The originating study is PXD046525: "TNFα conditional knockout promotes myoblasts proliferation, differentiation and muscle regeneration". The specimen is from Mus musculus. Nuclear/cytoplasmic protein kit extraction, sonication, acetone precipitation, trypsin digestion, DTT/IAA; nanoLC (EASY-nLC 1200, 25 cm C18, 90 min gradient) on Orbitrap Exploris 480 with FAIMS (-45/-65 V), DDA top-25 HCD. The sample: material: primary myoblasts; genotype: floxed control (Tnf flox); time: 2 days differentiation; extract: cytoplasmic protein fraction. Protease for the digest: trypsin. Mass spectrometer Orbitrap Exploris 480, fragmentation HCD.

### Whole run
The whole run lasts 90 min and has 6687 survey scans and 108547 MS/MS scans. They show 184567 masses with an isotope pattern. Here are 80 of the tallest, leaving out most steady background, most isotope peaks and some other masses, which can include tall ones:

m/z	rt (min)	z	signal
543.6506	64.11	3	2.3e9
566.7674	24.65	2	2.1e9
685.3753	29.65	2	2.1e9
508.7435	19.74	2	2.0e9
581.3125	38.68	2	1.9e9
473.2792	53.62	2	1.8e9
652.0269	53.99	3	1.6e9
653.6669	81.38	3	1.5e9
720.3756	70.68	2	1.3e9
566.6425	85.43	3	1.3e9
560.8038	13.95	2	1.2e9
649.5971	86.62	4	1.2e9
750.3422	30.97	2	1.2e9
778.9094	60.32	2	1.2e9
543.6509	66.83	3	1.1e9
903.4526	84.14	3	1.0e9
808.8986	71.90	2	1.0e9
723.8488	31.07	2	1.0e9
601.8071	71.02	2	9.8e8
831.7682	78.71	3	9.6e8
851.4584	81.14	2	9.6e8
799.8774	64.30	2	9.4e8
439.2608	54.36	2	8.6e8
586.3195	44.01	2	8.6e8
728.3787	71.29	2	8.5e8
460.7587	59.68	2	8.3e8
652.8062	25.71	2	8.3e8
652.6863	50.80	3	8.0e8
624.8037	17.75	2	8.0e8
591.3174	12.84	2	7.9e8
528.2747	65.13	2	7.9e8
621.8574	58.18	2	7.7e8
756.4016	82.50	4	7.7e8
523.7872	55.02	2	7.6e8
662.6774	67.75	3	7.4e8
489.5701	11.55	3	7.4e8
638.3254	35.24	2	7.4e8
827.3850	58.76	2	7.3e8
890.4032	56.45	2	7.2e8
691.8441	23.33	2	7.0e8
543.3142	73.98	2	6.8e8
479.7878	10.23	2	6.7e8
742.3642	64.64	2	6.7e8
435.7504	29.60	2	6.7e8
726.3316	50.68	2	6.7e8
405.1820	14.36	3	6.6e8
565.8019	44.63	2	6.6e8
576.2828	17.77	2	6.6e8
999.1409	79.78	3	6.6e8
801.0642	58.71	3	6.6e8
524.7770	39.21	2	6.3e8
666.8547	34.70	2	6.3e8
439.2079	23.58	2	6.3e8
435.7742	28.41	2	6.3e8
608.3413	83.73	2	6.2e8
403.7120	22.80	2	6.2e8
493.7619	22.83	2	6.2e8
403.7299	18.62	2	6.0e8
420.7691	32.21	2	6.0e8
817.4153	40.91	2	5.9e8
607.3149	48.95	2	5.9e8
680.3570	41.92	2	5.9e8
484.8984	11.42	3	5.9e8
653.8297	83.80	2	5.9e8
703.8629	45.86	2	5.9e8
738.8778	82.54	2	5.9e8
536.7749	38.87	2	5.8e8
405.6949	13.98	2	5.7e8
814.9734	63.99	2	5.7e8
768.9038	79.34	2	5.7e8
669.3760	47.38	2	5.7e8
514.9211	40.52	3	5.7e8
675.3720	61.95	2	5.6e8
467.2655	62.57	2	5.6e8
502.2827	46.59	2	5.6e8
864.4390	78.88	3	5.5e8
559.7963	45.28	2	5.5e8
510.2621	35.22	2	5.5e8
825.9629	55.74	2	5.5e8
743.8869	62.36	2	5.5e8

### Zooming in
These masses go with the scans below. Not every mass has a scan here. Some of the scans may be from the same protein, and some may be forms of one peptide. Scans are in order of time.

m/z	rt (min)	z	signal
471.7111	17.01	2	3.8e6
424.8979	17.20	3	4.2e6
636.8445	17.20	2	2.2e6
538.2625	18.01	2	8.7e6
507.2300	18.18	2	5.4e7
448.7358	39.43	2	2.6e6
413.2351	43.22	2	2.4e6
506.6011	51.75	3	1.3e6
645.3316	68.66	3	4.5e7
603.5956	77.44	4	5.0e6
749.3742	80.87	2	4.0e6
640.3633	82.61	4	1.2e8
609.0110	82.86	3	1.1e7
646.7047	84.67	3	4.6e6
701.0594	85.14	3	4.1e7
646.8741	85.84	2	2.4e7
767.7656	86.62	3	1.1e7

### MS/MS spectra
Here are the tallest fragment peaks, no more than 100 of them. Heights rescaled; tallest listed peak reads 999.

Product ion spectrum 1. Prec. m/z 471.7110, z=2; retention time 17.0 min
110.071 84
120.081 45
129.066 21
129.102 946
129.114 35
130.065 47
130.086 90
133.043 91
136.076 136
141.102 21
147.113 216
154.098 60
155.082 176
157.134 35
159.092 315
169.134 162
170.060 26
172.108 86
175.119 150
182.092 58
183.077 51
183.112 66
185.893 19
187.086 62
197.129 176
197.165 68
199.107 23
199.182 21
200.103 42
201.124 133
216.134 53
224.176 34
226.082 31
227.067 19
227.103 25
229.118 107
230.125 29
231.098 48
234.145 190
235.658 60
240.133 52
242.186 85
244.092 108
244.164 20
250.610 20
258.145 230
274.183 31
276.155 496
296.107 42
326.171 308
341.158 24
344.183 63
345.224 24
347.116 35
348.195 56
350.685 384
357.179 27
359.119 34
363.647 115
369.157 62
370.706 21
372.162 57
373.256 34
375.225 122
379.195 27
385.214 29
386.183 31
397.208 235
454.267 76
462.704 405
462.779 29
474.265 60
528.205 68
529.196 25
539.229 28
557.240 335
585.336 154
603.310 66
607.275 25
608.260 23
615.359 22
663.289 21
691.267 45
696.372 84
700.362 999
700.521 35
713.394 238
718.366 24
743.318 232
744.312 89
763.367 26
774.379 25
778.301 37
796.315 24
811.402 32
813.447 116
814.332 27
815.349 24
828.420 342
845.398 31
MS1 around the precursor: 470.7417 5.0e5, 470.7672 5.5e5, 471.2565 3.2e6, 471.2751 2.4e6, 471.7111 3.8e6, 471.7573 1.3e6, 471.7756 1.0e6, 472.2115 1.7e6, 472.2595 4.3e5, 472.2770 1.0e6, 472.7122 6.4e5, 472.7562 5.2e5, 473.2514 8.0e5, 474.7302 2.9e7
Best candidate: QAWC(+57.02)YSK
Estimated confidence: almost certain, 98%
From: Ras-related protein Rab-7a (Rab7a, P51150)
Marked peaks:
| m/z | ion |
|---|---|
| 147.113 | y1 |
| 234.145 | y2 |
| 397.208 | y3 |
| 557.240 | y4 |
| 743.318 | y5 |
| 372.162 | y5++ |
| 200.103 | b2 |
| 386.183 | b3 |
| 796.315 | b6 |
| 129.102 | y1-H2O |
| 130.086 | y1-NH3 |
| 216.134 | y2-H2O |
| 379.195 | y3-H2O |
| 539.229 | y4-H2O |
| 363.647 | y5-NH3++ |
| 182.092 | b2-H2O |
| 183.077 | b2-NH3 |
| 369.157 | b3-NH3 |
| 528.205 | b4-H2O |
| 691.267 | b5-H2O |
| 778.301 | b6-H2O |
| 172.108 | a2 |
| 462.704 | p-H2O++ |
| 133.043 | immonium C(cam) |
| 136.076 | immonium Y |
| 159.092 | immonium W |

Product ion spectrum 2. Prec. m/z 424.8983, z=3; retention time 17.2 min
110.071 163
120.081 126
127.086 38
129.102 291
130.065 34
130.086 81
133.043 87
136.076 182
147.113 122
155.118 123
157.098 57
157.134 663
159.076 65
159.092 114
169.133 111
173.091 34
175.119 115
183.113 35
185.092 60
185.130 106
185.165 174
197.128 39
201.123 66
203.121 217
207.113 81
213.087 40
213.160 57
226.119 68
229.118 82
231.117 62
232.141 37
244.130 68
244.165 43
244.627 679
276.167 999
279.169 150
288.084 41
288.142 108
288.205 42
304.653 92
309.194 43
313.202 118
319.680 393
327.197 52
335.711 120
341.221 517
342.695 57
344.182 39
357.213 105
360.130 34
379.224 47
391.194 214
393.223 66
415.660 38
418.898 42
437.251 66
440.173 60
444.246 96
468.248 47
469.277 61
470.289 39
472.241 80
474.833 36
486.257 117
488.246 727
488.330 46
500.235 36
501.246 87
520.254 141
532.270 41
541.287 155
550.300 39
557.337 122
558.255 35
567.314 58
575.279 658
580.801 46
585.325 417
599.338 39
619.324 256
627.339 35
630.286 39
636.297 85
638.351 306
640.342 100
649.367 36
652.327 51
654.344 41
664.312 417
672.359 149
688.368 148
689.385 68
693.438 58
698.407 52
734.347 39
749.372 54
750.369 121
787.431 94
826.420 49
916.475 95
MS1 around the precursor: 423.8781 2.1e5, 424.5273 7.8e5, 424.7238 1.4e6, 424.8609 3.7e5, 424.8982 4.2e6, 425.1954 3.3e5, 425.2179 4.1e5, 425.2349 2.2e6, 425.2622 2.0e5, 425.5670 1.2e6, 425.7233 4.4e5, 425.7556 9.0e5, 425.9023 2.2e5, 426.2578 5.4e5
Best candidate: IDKEVISPDTR
Estimated confidence: almost certain, 99%
From: NADH-cytochrome b5 reductase 3 (Cyb5r3, Q9DCN2)
Marked peaks:
| m/z | ion |
|---|---|
| 175.119 | y1 |
| 276.167 | y2 |
| 391.194 | y3 |
| 488.246 | y4 |
| 244.627 | y4++ |
| 575.279 | y5 |
| 288.142 | y5++ |
| 688.368 | y6 |
| 787.431 | y7 |
| 916.475 | y8 |
| 229.118 | b2 |
| 357.213 | b3 |
| 486.257 | b4 |
| 585.325 | b5 |
| 698.407 | b6 |
| 393.223 | b7++ |
| 558.255 | y5-NH3 |
| 468.248 | b4-H2O |
| 567.314 | b5-H2O |
| 201.123 | a2 |
| 418.898 | p-H2O+++ |
| 472.241 | int(DKEV) |

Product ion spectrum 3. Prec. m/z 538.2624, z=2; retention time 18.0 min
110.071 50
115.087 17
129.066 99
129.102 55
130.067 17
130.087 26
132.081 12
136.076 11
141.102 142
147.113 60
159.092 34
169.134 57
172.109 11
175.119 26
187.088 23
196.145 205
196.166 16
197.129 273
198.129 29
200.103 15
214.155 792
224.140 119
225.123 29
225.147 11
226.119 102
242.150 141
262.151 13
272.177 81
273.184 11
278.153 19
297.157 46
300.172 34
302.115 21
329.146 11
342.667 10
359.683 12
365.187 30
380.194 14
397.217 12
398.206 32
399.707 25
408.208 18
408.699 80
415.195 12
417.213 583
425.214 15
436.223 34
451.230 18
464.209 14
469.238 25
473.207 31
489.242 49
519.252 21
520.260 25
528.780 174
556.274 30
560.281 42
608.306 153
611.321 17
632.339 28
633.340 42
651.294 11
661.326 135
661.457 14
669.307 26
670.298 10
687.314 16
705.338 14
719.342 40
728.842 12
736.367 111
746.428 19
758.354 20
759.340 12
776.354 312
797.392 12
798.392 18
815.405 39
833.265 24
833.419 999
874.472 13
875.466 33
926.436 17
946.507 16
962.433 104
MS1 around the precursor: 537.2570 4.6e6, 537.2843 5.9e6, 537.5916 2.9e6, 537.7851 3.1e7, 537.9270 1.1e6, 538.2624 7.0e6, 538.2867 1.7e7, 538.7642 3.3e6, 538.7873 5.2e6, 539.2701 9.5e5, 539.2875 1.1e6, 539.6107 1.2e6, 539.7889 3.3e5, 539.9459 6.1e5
Best candidate: IWDTAGQER
Estimated confidence: more likely than not, 80%
Alternatives: LWDTAGQER, less likely, 10%
From: Ras-related protein Rab-7a (Rab7a, P51150) (or a close relative)
Marked peaks (best match):
| m/z | ion |
|---|---|
| 175.119 | y1 |
| 489.242 | y4 |
| 560.281 | y5 |
| 661.326 | y6 |
| 776.354 | y7 |
| 962.433 | y8 |
| 300.172 | b2 |
| 415.195 | b3 |
| 473.207 | y8-NH3++ |
| 272.177 | a2 |
| 159.092 | immonium W |

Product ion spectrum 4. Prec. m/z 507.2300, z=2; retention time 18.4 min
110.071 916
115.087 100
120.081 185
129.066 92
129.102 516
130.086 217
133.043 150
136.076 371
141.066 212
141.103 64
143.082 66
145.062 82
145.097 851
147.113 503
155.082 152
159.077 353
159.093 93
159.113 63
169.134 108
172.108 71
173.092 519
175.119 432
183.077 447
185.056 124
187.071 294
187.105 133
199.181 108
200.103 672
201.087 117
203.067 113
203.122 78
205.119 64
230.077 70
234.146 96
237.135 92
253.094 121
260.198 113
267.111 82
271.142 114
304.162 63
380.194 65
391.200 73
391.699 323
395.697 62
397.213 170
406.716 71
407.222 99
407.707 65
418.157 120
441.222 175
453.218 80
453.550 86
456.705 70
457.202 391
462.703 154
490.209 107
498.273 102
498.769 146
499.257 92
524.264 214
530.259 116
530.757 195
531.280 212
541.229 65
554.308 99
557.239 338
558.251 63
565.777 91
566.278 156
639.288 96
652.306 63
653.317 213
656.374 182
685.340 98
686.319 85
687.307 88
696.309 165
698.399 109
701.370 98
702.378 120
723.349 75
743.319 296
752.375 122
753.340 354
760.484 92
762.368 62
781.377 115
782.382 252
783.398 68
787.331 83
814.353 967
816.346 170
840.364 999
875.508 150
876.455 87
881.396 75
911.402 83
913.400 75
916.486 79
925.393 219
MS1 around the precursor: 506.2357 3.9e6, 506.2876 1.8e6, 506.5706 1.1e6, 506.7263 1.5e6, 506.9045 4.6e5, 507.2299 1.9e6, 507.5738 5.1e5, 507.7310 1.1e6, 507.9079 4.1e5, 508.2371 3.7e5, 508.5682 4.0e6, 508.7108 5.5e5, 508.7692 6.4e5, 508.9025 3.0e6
Compared with scan 1, the neutral mass is about 71.04 Da heavier. Shared peaks include scan 1's y1, y2, y3, y4 and y5. Moved by the same mass: scan 1's b2 to 271.142 (b3 here).
Best candidate: AQAWC(+57.02)YSK
Estimated confidence: almost certain, 99%
From: Ras-related protein Rab-7a (Rab7a, P51150)
Marked peaks:
| m/z | ion |
|---|---|
| 147.113 | y1 |
| 234.146 | y2 |
| 397.213 | y3 |
| 557.239 | y4 |
| 743.319 | y5 |
| 814.353 | y6 |
| 200.103 | b2 |
| 271.142 | b3 |
| 129.102 | y1-H2O |
| 130.086 | y1-NH3 |
| 925.393 | y7-NH3 |
| 462.703 | y7-H2O++ |
| 183.077 | b2-NH3 |
| 172.108 | a2 |
| 418.157 | int(AWC(+57.02)) |
| 133.043 | immonium C(cam) |
| 136.076 | immonium Y |
| 159.093 | immonium W |

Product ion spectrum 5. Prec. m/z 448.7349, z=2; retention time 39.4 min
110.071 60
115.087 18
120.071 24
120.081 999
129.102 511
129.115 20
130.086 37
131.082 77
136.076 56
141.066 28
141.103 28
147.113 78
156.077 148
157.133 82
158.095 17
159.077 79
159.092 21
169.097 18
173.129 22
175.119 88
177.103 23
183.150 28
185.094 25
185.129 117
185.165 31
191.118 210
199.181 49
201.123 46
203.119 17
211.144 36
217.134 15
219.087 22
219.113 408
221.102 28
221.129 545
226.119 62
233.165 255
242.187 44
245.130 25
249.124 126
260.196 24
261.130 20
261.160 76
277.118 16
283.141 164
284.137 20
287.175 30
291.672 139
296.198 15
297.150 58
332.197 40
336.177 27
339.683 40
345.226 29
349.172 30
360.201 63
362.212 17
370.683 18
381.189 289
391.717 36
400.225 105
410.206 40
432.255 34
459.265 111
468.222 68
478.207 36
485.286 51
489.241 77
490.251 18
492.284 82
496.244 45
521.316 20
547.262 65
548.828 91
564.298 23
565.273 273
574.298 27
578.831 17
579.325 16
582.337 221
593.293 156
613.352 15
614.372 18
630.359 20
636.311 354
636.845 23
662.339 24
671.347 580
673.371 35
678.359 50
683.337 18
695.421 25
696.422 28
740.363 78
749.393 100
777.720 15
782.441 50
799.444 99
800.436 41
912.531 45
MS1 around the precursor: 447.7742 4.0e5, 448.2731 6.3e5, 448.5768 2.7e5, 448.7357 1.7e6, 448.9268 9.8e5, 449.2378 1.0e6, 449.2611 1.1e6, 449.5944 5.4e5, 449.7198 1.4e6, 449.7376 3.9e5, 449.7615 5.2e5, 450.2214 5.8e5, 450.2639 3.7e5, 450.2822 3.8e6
Best candidate: FALPSPQH
Estimated confidence: almost certain, 99%
From: NADH-cytochrome b5 reductase 3 (Cyb5r3, Q9DCN2)
Marked peaks:
| m/z | ion |
|---|---|
| 156.077 | y1 |
| 284.137 | y2 |
| 381.189 | y3 |
| 468.222 | y4 |
| 565.273 | y5 |
| 283.141 | y5++ |
| 678.359 | y6 |
| 339.683 | y6++ |
| 749.393 | y7 |
| 219.113 | b2 |
| 332.197 | b3 |
| 547.262 | y5-H2O |
| 191.118 | a2 |
| 410.206 | int(PSPQ) |
| 110.071 | immonium H |
| 120.081 | immonium F |

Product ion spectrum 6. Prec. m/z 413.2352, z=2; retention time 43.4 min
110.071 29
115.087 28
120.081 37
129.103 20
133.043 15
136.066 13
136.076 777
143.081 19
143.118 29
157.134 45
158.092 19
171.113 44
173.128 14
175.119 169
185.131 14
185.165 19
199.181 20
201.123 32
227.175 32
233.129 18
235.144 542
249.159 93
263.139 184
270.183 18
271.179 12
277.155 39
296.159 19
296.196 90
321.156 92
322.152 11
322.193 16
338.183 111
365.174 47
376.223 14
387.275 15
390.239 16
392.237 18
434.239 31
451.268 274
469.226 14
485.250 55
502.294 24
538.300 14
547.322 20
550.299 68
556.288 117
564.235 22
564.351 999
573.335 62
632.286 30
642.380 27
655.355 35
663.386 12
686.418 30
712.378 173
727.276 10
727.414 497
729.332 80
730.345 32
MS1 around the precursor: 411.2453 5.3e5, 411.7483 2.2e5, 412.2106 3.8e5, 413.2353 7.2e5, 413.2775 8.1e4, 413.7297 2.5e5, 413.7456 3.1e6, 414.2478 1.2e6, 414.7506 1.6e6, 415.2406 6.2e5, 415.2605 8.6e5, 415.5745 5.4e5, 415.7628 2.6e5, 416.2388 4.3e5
Best candidate: LGVAFYR
Estimated confidence: almost certain, 99%
From: Ras-related protein Rab-7a (Rab7a, P51150)
Marked peaks:
| m/z | ion |
|---|---|
| 175.119 | y1 |
| 338.183 | y2 |
| 485.250 | y3 |
| 556.288 | y4 |
| 655.355 | y5 |
| 712.378 | y6 |
| 171.113 | b2 |
| 270.183 | b3 |
| 158.092 | y1-NH3 |
| 321.156 | y2-NH3 |
| 143.118 | a2 |
| 120.081 | immonium F |
| 136.076 | immonium Y |

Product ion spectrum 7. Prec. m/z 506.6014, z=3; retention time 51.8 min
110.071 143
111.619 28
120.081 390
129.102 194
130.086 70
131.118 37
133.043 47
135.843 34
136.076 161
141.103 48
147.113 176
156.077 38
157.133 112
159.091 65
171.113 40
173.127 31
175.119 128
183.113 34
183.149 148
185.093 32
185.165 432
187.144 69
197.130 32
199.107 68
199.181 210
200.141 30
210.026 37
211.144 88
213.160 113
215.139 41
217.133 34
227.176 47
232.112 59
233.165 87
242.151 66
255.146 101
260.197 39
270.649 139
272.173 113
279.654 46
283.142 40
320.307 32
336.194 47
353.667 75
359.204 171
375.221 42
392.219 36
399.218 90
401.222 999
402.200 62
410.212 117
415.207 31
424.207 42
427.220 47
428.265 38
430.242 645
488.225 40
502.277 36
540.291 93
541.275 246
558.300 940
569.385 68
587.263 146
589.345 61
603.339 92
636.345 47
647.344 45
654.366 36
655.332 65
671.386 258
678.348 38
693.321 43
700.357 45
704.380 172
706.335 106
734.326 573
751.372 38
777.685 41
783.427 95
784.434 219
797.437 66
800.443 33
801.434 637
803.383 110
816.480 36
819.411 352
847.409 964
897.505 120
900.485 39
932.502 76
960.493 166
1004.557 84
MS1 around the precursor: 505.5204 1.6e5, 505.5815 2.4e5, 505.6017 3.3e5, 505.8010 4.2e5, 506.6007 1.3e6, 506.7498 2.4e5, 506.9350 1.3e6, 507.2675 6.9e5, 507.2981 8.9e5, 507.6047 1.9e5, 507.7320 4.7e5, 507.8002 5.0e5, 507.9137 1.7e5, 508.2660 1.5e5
Best candidate: WRDEFLIQASPR
Estimated confidence: almost certain, 99%
From: Ras-related protein Rab-7a (Rab7a, P51150)
Marked peaks:
| m/z | ion |
|---|---|
| 175.119 | y1 |
| 272.173 | y2 |
| 359.204 | y3 |
| 430.242 | y4 |
| 558.300 | y5 |
| 279.654 | y5++ |
| 671.386 | y6 |
| 336.194 | y6++ |
| 587.263 | b4 |
| 734.326 | b5 |
| 847.409 | b6 |
| 424.207 | b6++ |
| 960.493 | b7 |
| 255.146 | y2-NH3 |
| 540.291 | y5-H2O |
| 541.275 | y5-NH3 |
| 270.649 | y5-H2O++ |
| 654.366 | y6-NH3 |
| 415.207 | b6-H2O++ |
| 706.335 | a5 |
| 819.411 | a6 |
| 932.502 | a7 |
| 185.093 | int(SP) |
| 199.181 | int(LI-CO) |
| 227.176 | int(LI) |
| 242.151 | int(IQ) |
| 120.081 | immonium F |
| 159.091 | immonium W |

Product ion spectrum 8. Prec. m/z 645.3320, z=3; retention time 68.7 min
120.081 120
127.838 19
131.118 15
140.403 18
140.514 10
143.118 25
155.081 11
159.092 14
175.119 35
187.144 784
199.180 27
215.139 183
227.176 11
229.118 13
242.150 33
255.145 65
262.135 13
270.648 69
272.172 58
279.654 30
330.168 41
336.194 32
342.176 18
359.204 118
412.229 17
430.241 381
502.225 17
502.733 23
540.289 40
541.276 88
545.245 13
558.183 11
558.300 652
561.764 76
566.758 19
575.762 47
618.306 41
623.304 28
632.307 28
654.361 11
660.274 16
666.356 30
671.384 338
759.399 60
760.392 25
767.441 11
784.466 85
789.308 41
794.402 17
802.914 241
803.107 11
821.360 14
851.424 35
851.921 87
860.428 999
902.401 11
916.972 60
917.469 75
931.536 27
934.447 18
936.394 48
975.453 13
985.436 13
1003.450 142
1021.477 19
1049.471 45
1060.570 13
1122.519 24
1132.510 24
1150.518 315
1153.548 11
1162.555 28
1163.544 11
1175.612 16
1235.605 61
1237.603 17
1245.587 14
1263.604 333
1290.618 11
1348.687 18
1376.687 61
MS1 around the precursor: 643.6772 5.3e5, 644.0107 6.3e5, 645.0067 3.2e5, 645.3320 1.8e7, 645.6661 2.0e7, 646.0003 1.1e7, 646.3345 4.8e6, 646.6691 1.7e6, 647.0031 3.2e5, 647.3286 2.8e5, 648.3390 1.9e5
Against scan 7, the neutral mass is about 416.19 Da heavier. The peaks in common include scan 7's y1, y2, y3, y4, y5, y5++, y6 and y6++. Shifted by that mass, divided by the ion's charge: scan 7's b4 to 1003.450 (b8 here), b5 to 1150.518 (b9 here), b6 to 1263.604 (b10 here), b6++ to 632.307 (b10++ here), b7 to 1376.687 (b11 here).
Best candidate: TLDSWRDEFLIQASPR
Estimated confidence: almost certain, 99%
From: Ras-related protein Rab-7a (Rab7a, P51150)
Marked peaks:
| m/z | ion |
|---|---|
| 175.119 | y1 |
| 272.172 | y2 |
| 359.204 | y3 |
| 430.241 | y4 |
| 558.300 | y5 |
| 279.654 | y5++ |
| 671.384 | y6 |
| 336.194 | y6++ |
| 784.466 | y7 |
| 931.536 | y8 |
| 1175.612 | y10 |
| 666.356 | y11++ |
| 759.399 | y12++ |
| 802.914 | y13++ |
| 860.428 | y14++ |
| 916.972 | y15++ |
| 215.139 | b2 |
| 330.168 | b3 |
| 1003.450 | b8 |
| 502.225 | b8++ |
| 1150.518 | b9 |
| 575.762 | b9++ |
| 1263.604 | b10 |
| 632.307 | b10++ |
| 1376.687 | b11 |
| 255.145 | y2-NH3 |
| 342.176 | y3-NH3 |
| 412.229 | y4-H2O |
| 540.289 | y5-H2O |
| 541.276 | y5-NH3 |
| 270.648 | y5-H2O++ |
| 654.361 | y6-NH3 |
| 767.441 | y7-NH3 |
| 794.402 | y13-NH3++ |
| 851.424 | y14-H2O++ |
| 851.921 | y14-NH3++ |
| 985.436 | b8-H2O |
| 1132.510 | b9-H2O |
| 566.758 | b9-H2O++ |
| 1245.587 | b10-H2O |
| 623.304 | b10-H2O++ |
| 187.144 | a2 |
| 975.453 | a8 |
| 1122.519 | a9 |
| 1235.605 | a10 |
| 1348.687 | a11 |
| 199.180 | int(LI-CO) |
| 227.176 | int(LI) |
| 229.118 | int(LD) |
| 242.150 | int(IQ) |
| 545.245 | int(DSWR) |
| 120.081 | immonium F |
| 159.092 | immonium W |
| 917.469 | y15++ isotope |

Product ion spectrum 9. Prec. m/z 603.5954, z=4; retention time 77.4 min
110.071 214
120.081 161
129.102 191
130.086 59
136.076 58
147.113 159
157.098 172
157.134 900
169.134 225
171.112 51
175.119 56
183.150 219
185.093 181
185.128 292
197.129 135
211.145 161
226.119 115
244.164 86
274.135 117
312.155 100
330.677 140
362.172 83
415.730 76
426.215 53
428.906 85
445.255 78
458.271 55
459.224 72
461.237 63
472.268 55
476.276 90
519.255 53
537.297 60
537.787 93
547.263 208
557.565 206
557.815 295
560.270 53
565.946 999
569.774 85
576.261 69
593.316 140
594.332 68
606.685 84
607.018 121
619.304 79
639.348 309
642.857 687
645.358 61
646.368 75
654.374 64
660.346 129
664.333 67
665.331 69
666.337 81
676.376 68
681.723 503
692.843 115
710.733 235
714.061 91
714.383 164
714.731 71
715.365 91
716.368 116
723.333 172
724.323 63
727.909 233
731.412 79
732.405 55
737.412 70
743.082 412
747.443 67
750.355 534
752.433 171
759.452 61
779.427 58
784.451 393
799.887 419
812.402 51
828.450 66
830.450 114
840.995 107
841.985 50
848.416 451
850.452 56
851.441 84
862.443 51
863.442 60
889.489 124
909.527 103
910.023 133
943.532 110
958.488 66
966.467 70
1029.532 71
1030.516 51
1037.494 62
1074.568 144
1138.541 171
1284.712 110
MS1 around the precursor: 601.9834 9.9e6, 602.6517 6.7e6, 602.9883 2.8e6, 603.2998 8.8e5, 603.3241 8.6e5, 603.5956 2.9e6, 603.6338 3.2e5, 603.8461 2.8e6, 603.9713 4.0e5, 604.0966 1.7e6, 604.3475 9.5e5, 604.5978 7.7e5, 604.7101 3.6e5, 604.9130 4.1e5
Best candidate: ALPSPQHILGLPIGQHIYLSTR
Estimated confidence: almost certain, 99%
From: NADH-cytochrome b5 reductase 3 (Cyb5r3, Q9DCN2)
Marked peaks:
| m/z | ion |
|---|---|
| 175.119 | y1 |
| 639.348 | y5 |
| 752.433 | y6 |
| 889.489 | y7 |
| 1074.568 | y9 |
| 537.787 | y9++ |
| 1284.712 | y11 |
| 642.857 | y11++ |
| 428.906 | y11+++ |
| 727.909 | y13++ |
| 784.451 | y14++ |
| 840.995 | y15++ |
| 909.527 | y16++ |
| 606.685 | y16+++ |
| 681.723 | y18+++ |
| 710.733 | y19+++ |
| 743.082 | y20+++ |
| 557.565 | y20++++ |
| 185.128 | b2 |
| 594.332 | b6 |
| 458.271 | y4-H2O |
| 157.134 | a2 |
| 547.263 | int(PSPQH) |
| 646.368 | int(PQHILG) |
| 660.346 | int(PSPQHI) |
| 110.071 | immonium H |
| 136.076 | immonium Y |
| 557.815 | y20++++ isotope |
| 607.018 | y16+++ isotope |
| 910.023 | y16++ isotope |

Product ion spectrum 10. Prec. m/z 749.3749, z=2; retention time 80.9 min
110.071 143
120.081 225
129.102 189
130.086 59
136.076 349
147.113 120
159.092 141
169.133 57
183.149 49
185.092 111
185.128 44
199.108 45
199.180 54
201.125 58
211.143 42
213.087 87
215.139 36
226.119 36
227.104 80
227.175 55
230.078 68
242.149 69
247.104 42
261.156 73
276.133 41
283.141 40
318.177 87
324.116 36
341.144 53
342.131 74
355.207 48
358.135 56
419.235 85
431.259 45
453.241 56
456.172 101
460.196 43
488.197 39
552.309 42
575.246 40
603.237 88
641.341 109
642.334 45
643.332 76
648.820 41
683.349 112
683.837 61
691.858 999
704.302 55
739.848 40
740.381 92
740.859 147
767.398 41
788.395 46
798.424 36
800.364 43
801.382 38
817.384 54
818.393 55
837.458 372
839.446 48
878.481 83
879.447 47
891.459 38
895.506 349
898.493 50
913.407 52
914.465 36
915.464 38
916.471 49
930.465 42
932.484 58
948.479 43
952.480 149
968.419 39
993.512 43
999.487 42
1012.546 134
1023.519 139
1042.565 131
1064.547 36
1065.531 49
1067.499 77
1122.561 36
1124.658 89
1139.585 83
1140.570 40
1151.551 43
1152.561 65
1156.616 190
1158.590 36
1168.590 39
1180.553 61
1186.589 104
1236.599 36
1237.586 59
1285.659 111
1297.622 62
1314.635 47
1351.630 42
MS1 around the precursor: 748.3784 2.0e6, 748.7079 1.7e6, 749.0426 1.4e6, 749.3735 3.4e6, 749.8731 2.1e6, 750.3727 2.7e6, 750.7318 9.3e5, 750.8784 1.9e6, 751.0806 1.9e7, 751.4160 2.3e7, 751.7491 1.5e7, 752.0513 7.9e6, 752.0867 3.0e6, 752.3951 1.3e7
Best candidate: not identified

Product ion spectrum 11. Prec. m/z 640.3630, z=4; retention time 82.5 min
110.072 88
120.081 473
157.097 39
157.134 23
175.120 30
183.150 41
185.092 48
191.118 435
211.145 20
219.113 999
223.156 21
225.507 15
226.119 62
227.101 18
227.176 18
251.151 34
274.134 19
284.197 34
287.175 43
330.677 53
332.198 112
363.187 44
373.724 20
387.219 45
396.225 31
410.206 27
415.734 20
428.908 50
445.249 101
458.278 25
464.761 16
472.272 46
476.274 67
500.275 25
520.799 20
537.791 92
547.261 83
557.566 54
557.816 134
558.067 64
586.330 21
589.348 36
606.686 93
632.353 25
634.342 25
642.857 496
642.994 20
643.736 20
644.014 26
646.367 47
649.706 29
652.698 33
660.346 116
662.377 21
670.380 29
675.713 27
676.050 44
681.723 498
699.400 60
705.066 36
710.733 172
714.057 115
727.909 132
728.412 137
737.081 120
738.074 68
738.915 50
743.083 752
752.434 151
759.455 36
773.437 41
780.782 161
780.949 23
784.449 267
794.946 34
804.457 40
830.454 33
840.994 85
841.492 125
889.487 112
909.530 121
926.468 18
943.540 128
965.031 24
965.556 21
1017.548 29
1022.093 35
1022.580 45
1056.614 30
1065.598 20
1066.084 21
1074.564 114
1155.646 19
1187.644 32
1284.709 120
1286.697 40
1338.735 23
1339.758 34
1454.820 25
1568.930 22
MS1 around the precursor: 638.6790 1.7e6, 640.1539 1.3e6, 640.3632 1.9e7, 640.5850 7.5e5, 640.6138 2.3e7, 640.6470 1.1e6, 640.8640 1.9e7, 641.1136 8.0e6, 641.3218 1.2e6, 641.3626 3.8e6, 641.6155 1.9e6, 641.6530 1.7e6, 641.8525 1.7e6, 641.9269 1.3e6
Relative to scan 9, this peptide measures about 147.07 Da heavier. The peaks in common include that scan's y14++, y15++, y16++, y16+++, y18+++, y19+++, y20+++ and y20++++. Moved by the same mass: scan 9's b2 to 332.198 (b3 here).
Best candidate: FALPSPQHILGLPIGQHIYLSTR
Estimated confidence: almost certain, 99%
From: NADH-cytochrome b5 reductase 3 (Cyb5r3, Q9DCN2)
Marked peaks:
| m/z | ion |
|---|---|
| 175.120 | y1 |
| 752.434 | y6 |
| 889.487 | y7 |
| 445.249 | y7++ |
| 1017.548 | y8 |
| 1074.564 | y9 |
| 537.791 | y9++ |
| 1187.644 | y10 |
| 1284.709 | y11 |
| 642.857 | y11++ |
| 428.908 | y11+++ |
| 699.400 | y12++ |
| 1454.820 | y13 |
| 727.909 | y13++ |
| 784.449 | y14++ |
| 840.994 | y15++ |
| 909.530 | y16++ |
| 606.686 | y16+++ |
| 681.723 | y18+++ |
| 1065.598 | y19++ |
| 710.733 | y19+++ |
| 743.083 | y20+++ |
| 557.566 | y20++++ |
| 780.782 | y21+++ |
| 804.457 | y22+++ |
| 219.113 | b2 |
| 332.198 | b3 |
| 458.278 | y4-H2O |
| 500.275 | y8-H2O++ |
| 634.342 | y11-NH3++ |
| 965.031 | y17-NH3++ |
| 191.118 | a2 |
| 157.097 | int(PS-CO) |
| 183.150 | int(LP-CO) |
| 185.092 | int(PS) |
| 211.145 | int(LP) |
| 223.156 | int(HI-CO) |
| 226.119 | int(PQ) |
| 227.176 | int(IL) |
| 251.151 | int(HI) |
| 284.197 | int(ILG) |
| 396.225 | int(PIGQ) |
| 410.206 | int(PSPQ) |
| 547.261 | int(PSPQH) |
| 589.348 | int(PQHIL) |
| 646.367 | int(PQHILG) |
| 660.346 | int(PSPQHI) |
| 110.072 | immonium H |
| 120.081 | immonium F |
| 557.816 | y20++++ isotope |
| 558.067 | y20++++ 2nd isotope |
| 728.412 | y13++ isotope |
| 841.492 | y15++ isotope |

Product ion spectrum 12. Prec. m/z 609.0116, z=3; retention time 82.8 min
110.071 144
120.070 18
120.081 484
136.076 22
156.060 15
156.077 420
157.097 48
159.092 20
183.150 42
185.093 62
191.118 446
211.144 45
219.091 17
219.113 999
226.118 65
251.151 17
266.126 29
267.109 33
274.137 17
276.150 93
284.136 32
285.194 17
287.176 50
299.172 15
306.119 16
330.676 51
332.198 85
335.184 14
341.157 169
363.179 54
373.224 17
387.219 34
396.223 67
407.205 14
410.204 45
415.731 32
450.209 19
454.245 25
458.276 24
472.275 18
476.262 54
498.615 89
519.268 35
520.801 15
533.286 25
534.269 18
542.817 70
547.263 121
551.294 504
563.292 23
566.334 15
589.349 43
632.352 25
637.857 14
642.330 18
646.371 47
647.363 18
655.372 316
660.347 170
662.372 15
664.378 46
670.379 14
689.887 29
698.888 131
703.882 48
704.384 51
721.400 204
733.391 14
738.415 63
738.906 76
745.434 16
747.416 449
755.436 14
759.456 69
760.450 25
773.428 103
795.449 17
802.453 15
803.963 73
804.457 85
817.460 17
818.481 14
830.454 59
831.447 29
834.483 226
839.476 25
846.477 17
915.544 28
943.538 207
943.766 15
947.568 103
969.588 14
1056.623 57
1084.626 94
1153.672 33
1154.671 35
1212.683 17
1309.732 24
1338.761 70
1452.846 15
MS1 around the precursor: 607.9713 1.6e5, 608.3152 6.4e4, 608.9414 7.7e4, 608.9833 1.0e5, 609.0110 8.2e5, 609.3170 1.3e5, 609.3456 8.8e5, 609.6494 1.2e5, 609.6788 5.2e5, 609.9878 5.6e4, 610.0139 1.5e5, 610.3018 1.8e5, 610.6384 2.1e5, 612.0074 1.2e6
Compared with scan 11, this peptide measures about 733.41 Da lighter. Shared peaks include that scan's b2 and b3. Shifted by that mass: scan 11's y7 to 156.077 (y1 here), y8 to 284.136 (y2 here), y9 to 341.157 (y3 here), y10 to 454.245 (y4 here), y11 to 551.294 (y5 here).
Best candidate: FALPSPQHILGLPIGQH
Estimated confidence: almost certain, 99%
From: NADH-cytochrome b5 reductase 3 (Cyb5r3, Q9DCN2)
Marked peaks:
| m/z | ion |
|---|---|
| 156.077 | y1 |
| 284.136 | y2 |
| 341.157 | y3 |
| 454.245 | y4 |
| 551.294 | y5 |
| 276.150 | y5++ |
| 664.378 | y6 |
| 721.400 | y7 |
| 834.483 | y8 |
| 947.568 | y9 |
| 1084.626 | y10 |
| 542.817 | y10++ |
| 1212.683 | y11 |
| 1309.732 | y12 |
| 655.372 | y12++ |
| 698.888 | y13++ |
| 747.416 | y14++ |
| 498.615 | y14+++ |
| 803.963 | y15++ |
| 839.476 | y16++ |
| 219.113 | b2 |
| 332.198 | b3 |
| 266.126 | y2-H2O |
| 267.109 | y2-NH3 |
| 534.269 | y5-NH3 |
| 817.460 | y8-NH3 |
| 689.887 | y13-H2O++ |
| 738.415 | y14-H2O++ |
| 738.906 | y14-NH3++ |
| 795.449 | y15-NH3++ |
| 191.118 | a2 |
| 157.097 | int(PS-CO) |
| 183.150 | int(LP-CO) |
| 185.093 | int(PS) |
| 211.144 | int(LP) |
| 226.118 | int(PQ) |
| 251.151 | int(HI) |
| 299.172 | int(IGQ) |
| 363.179 | int(PQH) |
| 396.223 | int(PIGQ) |
| 410.204 | int(PSPQ) |
| 450.209 | int(SPQH) |
| 476.262 | int(PQHI) |
| 547.263 | int(PSPQH) |
| 589.349 | int(PQHIL) |
| 646.371 | int(PQHILG) |
| 660.347 | int(PSPQHI) |
| 110.071 | immonium H |
| 120.081 | immonium F |
| 804.457 | y15++ isotope |

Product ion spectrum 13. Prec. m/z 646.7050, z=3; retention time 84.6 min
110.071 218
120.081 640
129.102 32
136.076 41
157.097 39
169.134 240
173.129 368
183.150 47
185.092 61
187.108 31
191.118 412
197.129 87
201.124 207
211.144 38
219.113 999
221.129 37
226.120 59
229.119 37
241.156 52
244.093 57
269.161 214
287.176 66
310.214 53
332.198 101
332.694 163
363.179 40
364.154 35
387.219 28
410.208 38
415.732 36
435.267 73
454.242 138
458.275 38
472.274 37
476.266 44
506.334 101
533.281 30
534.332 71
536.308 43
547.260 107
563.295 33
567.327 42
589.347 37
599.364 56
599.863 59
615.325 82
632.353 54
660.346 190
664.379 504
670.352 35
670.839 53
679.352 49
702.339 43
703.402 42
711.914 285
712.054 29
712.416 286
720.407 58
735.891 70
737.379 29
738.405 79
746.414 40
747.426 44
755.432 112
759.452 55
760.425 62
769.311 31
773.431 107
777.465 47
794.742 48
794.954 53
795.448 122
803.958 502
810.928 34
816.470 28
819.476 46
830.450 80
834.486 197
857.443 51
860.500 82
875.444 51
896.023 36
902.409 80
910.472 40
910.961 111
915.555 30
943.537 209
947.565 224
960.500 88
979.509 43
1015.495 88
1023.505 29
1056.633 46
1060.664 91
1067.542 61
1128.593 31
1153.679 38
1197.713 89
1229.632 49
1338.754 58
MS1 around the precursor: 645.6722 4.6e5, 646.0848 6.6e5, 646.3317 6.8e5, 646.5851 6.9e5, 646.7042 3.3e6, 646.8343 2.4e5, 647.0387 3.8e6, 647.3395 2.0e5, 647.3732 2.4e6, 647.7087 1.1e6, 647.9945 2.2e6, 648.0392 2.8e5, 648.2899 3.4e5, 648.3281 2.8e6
Against scan 12, this peptide measures about 113.08 Da heavier. Shared peaks include that scan's b2 and b3. Moved by the same mass, divided by the ion's charge: scan 12's y1 to 269.161 (y2 here), y3 to 454.242 (y4 here), y4 to 567.327 (y5 here), y5 to 664.379 (y6 here), y5++ to 332.694 (y6++ here).
Best candidate: FALPSPQHILGLPIGQHI
Estimated confidence: almost certain, 99%
From: NADH-cytochrome b5 reductase 3 (Cyb5r3, Q9DCN2)
Marked peaks:
| m/z | ion |
|---|---|
| 269.161 | y2 |
| 454.242 | y4 |
| 567.327 | y5 |
| 664.379 | y6 |
| 332.694 | y6++ |
| 777.465 | y7 |
| 834.486 | y8 |
| 947.565 | y9 |
| 1060.664 | y10 |
| 1197.713 | y11 |
| 599.364 | y11++ |
| 711.914 | y13++ |
| 755.432 | y14++ |
| 803.958 | y15++ |
| 536.308 | y15+++ |
| 860.500 | y16++ |
| 896.023 | y17++ |
| 219.113 | b2 |
| 332.198 | b3 |
| 703.402 | y13-NH3++ |
| 794.954 | y15-H2O++ |
| 795.448 | y15-NH3++ |
| 191.118 | a2 |
| 157.097 | int(PS-CO) |
| 183.150 | int(LP-CO) |
| 185.092 | int(PS) |
| 211.144 | int(LP) |
| 226.120 | int(PQ) |
| 363.179 | int(PQH) |
| 410.208 | int(PSPQ) |
| 476.266 | int(PQHI) |
| 533.281 | int(PIGQH) |
| 547.260 | int(PSPQH) |
| 589.347 | int(PQHIL) |
| 660.346 | int(PSPQHI) |
| 110.071 | immonium H |
| 120.081 | immonium F |
| 599.863 | y11++ isotope |
| 712.416 | y13++ isotope |

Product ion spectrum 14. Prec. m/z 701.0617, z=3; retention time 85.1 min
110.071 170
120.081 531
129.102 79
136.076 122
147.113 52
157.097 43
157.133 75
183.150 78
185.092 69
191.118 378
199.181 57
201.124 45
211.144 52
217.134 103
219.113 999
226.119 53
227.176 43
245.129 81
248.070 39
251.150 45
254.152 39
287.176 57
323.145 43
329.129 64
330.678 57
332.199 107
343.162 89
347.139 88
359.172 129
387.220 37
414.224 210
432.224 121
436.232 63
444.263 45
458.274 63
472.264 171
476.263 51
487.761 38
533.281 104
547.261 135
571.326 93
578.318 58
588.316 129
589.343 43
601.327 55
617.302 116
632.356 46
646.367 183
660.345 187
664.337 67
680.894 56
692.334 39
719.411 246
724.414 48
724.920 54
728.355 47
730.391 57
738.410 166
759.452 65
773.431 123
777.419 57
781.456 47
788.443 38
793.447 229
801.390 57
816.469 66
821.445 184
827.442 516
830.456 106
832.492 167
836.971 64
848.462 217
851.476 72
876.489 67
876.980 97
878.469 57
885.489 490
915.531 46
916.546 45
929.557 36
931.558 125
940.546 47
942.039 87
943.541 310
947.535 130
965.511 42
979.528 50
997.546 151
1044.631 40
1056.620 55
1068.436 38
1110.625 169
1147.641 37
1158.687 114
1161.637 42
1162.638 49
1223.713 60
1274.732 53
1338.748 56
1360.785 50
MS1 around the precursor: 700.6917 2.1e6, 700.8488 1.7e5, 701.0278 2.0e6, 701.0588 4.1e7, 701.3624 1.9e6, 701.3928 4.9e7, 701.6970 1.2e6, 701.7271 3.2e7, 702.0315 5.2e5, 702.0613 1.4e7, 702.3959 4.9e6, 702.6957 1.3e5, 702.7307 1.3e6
Against scan 13, this peptide measures about 163.07 Da heavier. Recurring here: scan 13's b2 and b3. Shifted by that mass, divided by the ion's charge: scan 13's y2 to 432.224 (y3 here), y4 to 617.302 (y5 here), y5 to 730.391 (y6 here), y6 to 827.442 (y7 here), y6++ to 414.224 (y7++ here).
Best candidate: FALPSPQHILGLPIGQHIY
Estimated confidence: almost certain, 99%
From: NADH-cytochrome b5 reductase 3 (Cyb5r3, Q9DCN2)
Marked peaks:
| m/z | ion |
|---|---|
| 432.224 | y3 |
| 617.302 | y5 |
| 730.391 | y6 |
| 827.442 | y7 |
| 414.224 | y7++ |
| 997.546 | y9 |
| 1110.625 | y10 |
| 1223.713 | y11 |
| 1360.785 | y12 |
| 680.894 | y12++ |
| 793.447 | y14++ |
| 836.971 | y15++ |
| 885.489 | y16++ |
| 942.039 | y17++ |
| 219.113 | b2 |
| 332.199 | b3 |
| 878.469 | b8 |
| 1161.637 | b11 |
| 1274.732 | b12 |
| 876.489 | y16-H2O++ |
| 876.980 | y16-NH3++ |
| 487.761 | b9-NH3++ |
| 191.118 | a2 |
| 157.097 | int(PS-CO) |
| 183.150 | int(LP-CO) |
| 185.092 | int(PS) |
| 199.181 | int(IL-CO) |
| 211.144 | int(LP) |
| 226.119 | int(PQ) |
| 227.176 | int(IL) |
| 251.150 | int(HI) |
| 323.145 | int(GQH) |
| 436.232 | int(IGQH) |
| 476.263 | int(PQHI) |
| 533.281 | int(PIGQH) |
| 547.261 | int(PSPQH) |
| 589.343 | int(PQHIL) |
| 646.367 | int(PQHILG) |
| 660.345 | int(PSPQHI) |
| 110.071 | immonium H |
| 120.081 | immonium F |
| 136.076 | immonium Y |
| 1162.638 | b11 isotope |

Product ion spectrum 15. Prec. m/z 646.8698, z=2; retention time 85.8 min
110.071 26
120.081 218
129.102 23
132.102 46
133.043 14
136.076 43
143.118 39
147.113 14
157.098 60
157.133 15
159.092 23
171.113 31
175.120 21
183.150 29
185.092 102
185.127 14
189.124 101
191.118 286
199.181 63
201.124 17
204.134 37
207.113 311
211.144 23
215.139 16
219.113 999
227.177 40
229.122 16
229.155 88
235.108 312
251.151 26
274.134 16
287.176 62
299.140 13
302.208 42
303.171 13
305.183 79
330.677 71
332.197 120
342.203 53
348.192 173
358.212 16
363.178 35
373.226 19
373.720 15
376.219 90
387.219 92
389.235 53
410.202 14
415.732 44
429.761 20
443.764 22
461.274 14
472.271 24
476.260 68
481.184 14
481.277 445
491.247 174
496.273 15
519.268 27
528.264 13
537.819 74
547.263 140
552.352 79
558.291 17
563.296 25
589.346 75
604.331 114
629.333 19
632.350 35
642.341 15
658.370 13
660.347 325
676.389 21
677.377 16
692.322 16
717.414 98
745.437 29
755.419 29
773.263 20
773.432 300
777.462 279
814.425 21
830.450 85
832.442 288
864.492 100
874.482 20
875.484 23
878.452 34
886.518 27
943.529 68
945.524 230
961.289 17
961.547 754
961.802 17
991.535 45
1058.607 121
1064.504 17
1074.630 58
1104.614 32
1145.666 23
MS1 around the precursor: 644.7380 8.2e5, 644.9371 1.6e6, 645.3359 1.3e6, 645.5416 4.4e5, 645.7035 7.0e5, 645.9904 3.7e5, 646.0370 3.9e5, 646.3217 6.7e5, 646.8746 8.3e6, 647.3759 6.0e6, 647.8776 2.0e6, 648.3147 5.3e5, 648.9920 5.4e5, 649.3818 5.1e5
Compared with scan 5, this peptide measures about 396.27 Da heavier. Shared peaks include that scan's b2 and b3. Moved by the same mass, divided by the ion's charge: that scan's y1 to 552.352 (y5 here), y3 to 777.462 (y7 here), y4 to 864.492 (y8 here), y5 to 961.547 (y9 here), y5++ to 481.277 (y9++ here).
Best candidate: FALPSPQHILGL
Estimated confidence: almost certain, 99%
From: NADH-cytochrome b5 reductase 3 (Cyb5r3, Q9DCN2)
Marked peaks:
| m/z | ion |
|---|---|
| 132.102 | y1 |
| 189.124 | y2 |
| 302.208 | y3 |
| 552.352 | y5 |
| 777.462 | y7 |
| 389.235 | y7++ |
| 864.492 | y8 |
| 961.547 | y9 |
| 481.277 | y9++ |
| 1074.630 | y10 |
| 537.819 | y10++ |
| 1145.666 | y11 |
| 219.113 | b2 |
| 332.197 | b3 |
| 878.452 | b8 |
| 991.535 | b9 |
| 496.273 | b9++ |
| 1104.614 | b10 |
| 171.113 | y2-H2O |
| 943.529 | y9-H2O |
| 472.271 | y9-H2O++ |
| 191.118 | a2 |
| 157.098 | int(PS-CO) |
| 157.133 | int(AL-CO) |
| 183.150 | int(LP-CO) |
| 185.092 | int(PS) |
| 185.127 | int(AL) |
| 199.181 | int(IL-CO) |
| 211.144 | int(LP) |
| 227.177 | int(IL) |
| 251.151 | int(HI) |
| 363.178 | int(PQH) |
| 410.202 | int(PSPQ) |
| 476.260 | int(PQHI) |
| 547.263 | int(PSPQH) |
| 589.346 | int(PQHIL) |
| 660.347 | int(PSPQHI) |
| 110.071 | immonium H |
| 120.081 | immonium F |

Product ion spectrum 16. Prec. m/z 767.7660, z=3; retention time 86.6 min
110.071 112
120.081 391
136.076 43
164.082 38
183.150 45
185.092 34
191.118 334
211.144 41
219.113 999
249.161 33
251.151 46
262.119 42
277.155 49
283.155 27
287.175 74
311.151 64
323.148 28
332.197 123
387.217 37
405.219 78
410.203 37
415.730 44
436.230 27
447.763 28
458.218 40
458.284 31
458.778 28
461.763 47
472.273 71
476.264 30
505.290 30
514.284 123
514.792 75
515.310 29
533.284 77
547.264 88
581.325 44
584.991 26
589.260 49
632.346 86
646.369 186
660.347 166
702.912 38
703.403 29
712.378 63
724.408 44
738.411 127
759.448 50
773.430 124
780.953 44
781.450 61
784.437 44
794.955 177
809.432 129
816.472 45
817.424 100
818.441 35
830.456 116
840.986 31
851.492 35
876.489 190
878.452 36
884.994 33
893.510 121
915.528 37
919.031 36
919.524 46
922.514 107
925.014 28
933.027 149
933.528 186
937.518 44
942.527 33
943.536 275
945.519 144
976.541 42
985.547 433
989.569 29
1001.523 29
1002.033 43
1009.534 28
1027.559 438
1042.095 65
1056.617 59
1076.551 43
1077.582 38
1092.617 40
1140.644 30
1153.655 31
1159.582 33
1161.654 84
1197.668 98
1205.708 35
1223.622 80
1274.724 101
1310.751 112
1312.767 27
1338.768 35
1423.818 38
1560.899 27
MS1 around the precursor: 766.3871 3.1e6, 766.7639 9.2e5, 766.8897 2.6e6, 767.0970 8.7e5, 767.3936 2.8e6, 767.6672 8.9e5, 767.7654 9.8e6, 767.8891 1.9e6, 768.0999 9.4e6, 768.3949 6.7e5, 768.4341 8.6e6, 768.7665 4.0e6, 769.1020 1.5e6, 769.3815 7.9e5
Against scan 14, this peptide measures about 200.11 Da heavier. The peaks in common include that scan's b2, b3, b8, b11 and b12. Shifted by that mass, divided by the ion's charge: that scan's y3 to 632.346 (y5 here), y5 to 817.424 (y7 here), y7 to 1027.559 (y9 here), y7++ to 514.284 (y9++ here), y9 to 1197.668 (y11 here).
Best candidate: FALPSPQHILGLPIGQHIYLS
Estimated confidence: almost certain, 99%
From: NADH-cytochrome b5 reductase 3 (Cyb5r3, Q9DCN2)
Marked peaks:
| m/z | ion |
|---|---|
| 632.346 | y5 |
| 817.424 | y7 |
| 1027.559 | y9 |
| 514.284 | y9++ |
| 1140.644 | y10 |
| 1197.668 | y11 |
| 1310.751 | y12 |
| 1423.818 | y13 |
| 1560.899 | y14 |
| 780.953 | y14++ |
| 893.510 | y16++ |
| 985.547 | y18++ |
| 219.113 | b2 |
| 332.197 | b3 |
| 878.452 | b8 |
| 1161.654 | b11 |
| 581.325 | b11++ |
| 1274.724 | b12 |
| 1042.095 | b19++ |
| 1009.534 | y9-H2O |
| 703.403 | y13-H2O++ |
| 884.994 | y16-NH3++ |
| 976.541 | y18-H2O++ |
| 191.118 | a2 |
| 183.150 | int(LP-CO) |
| 185.092 | int(PS) |
| 211.144 | int(LP) |
| 249.161 | int(IY-CO) |
| 251.151 | int(HI) |
| 277.155 | int(IY) |
| 323.148 | int(GQH) |
| 410.203 | int(PSPQ) |
| 436.230 | int(IGQH) |
| 476.264 | int(PQHI) |
| 533.284 | int(PIGQH) |
| 547.264 | int(PSPQH) |
| 646.369 | int(PQHILG) |
| 660.347 | int(PSPQHI) |
| 110.071 | immonium H |
| 120.081 | immonium F |
| 136.076 | immonium Y |
| 781.450 | y14++ isotope |

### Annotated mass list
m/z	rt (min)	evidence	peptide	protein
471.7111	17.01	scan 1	QAWC(+57.02)YSK	Rab7a
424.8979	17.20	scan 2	IDKEVISPDTR	Cyb5r3
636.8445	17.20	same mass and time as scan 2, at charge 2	IDKEVISPDTR	Cyb5r3
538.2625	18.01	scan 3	IWDTAGQER (I or L uncertain)	Rab7a (or a close relative)
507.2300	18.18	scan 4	AQAWC(+57.02)YSK	Rab7a
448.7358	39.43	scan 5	FALPSPQH	Cyb5r3
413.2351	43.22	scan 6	LGVAFYR	Rab7a
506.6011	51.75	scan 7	WRDEFLIQASPR	Rab7a
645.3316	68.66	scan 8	TLDSWRDEFLIQASPR	Rab7a
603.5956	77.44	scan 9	ALPSPQHILGLPIGQHIYLSTR	Cyb5r3
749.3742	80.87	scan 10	unassigned	-
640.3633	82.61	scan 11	FALPSPQHILGLPIGQHIYLSTR	Cyb5r3
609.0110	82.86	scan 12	FALPSPQHILGLPIGQH	Cyb5r3
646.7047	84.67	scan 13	FALPSPQHILGLPIGQHI	Cyb5r3
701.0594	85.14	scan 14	FALPSPQHILGLPIGQHIY	Cyb5r3
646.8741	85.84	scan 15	FALPSPQHILGL	Cyb5r3
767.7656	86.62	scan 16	FALPSPQHILGLPIGQHIYLS	Cyb5r3

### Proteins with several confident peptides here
- Scans 1, 3, 4, 6, 7 and 8: 6 peptides of Ras-related protein Rab-7a (Rab7a, P51150). These scans cover residues 61-69, 73-79, 98-113 and 139-146 of its 207 residues. 1 of the peptides could also come from a close relative.
- Scans 2, 5, 9, 11, 12, 13, 14, 15 and 16: 9 peptides of NADH-cytochrome b5 reductase 3 (Cyb5r3, Q9DCN2). These scans cover residues 48-58 and 62-84 of its 301 residues.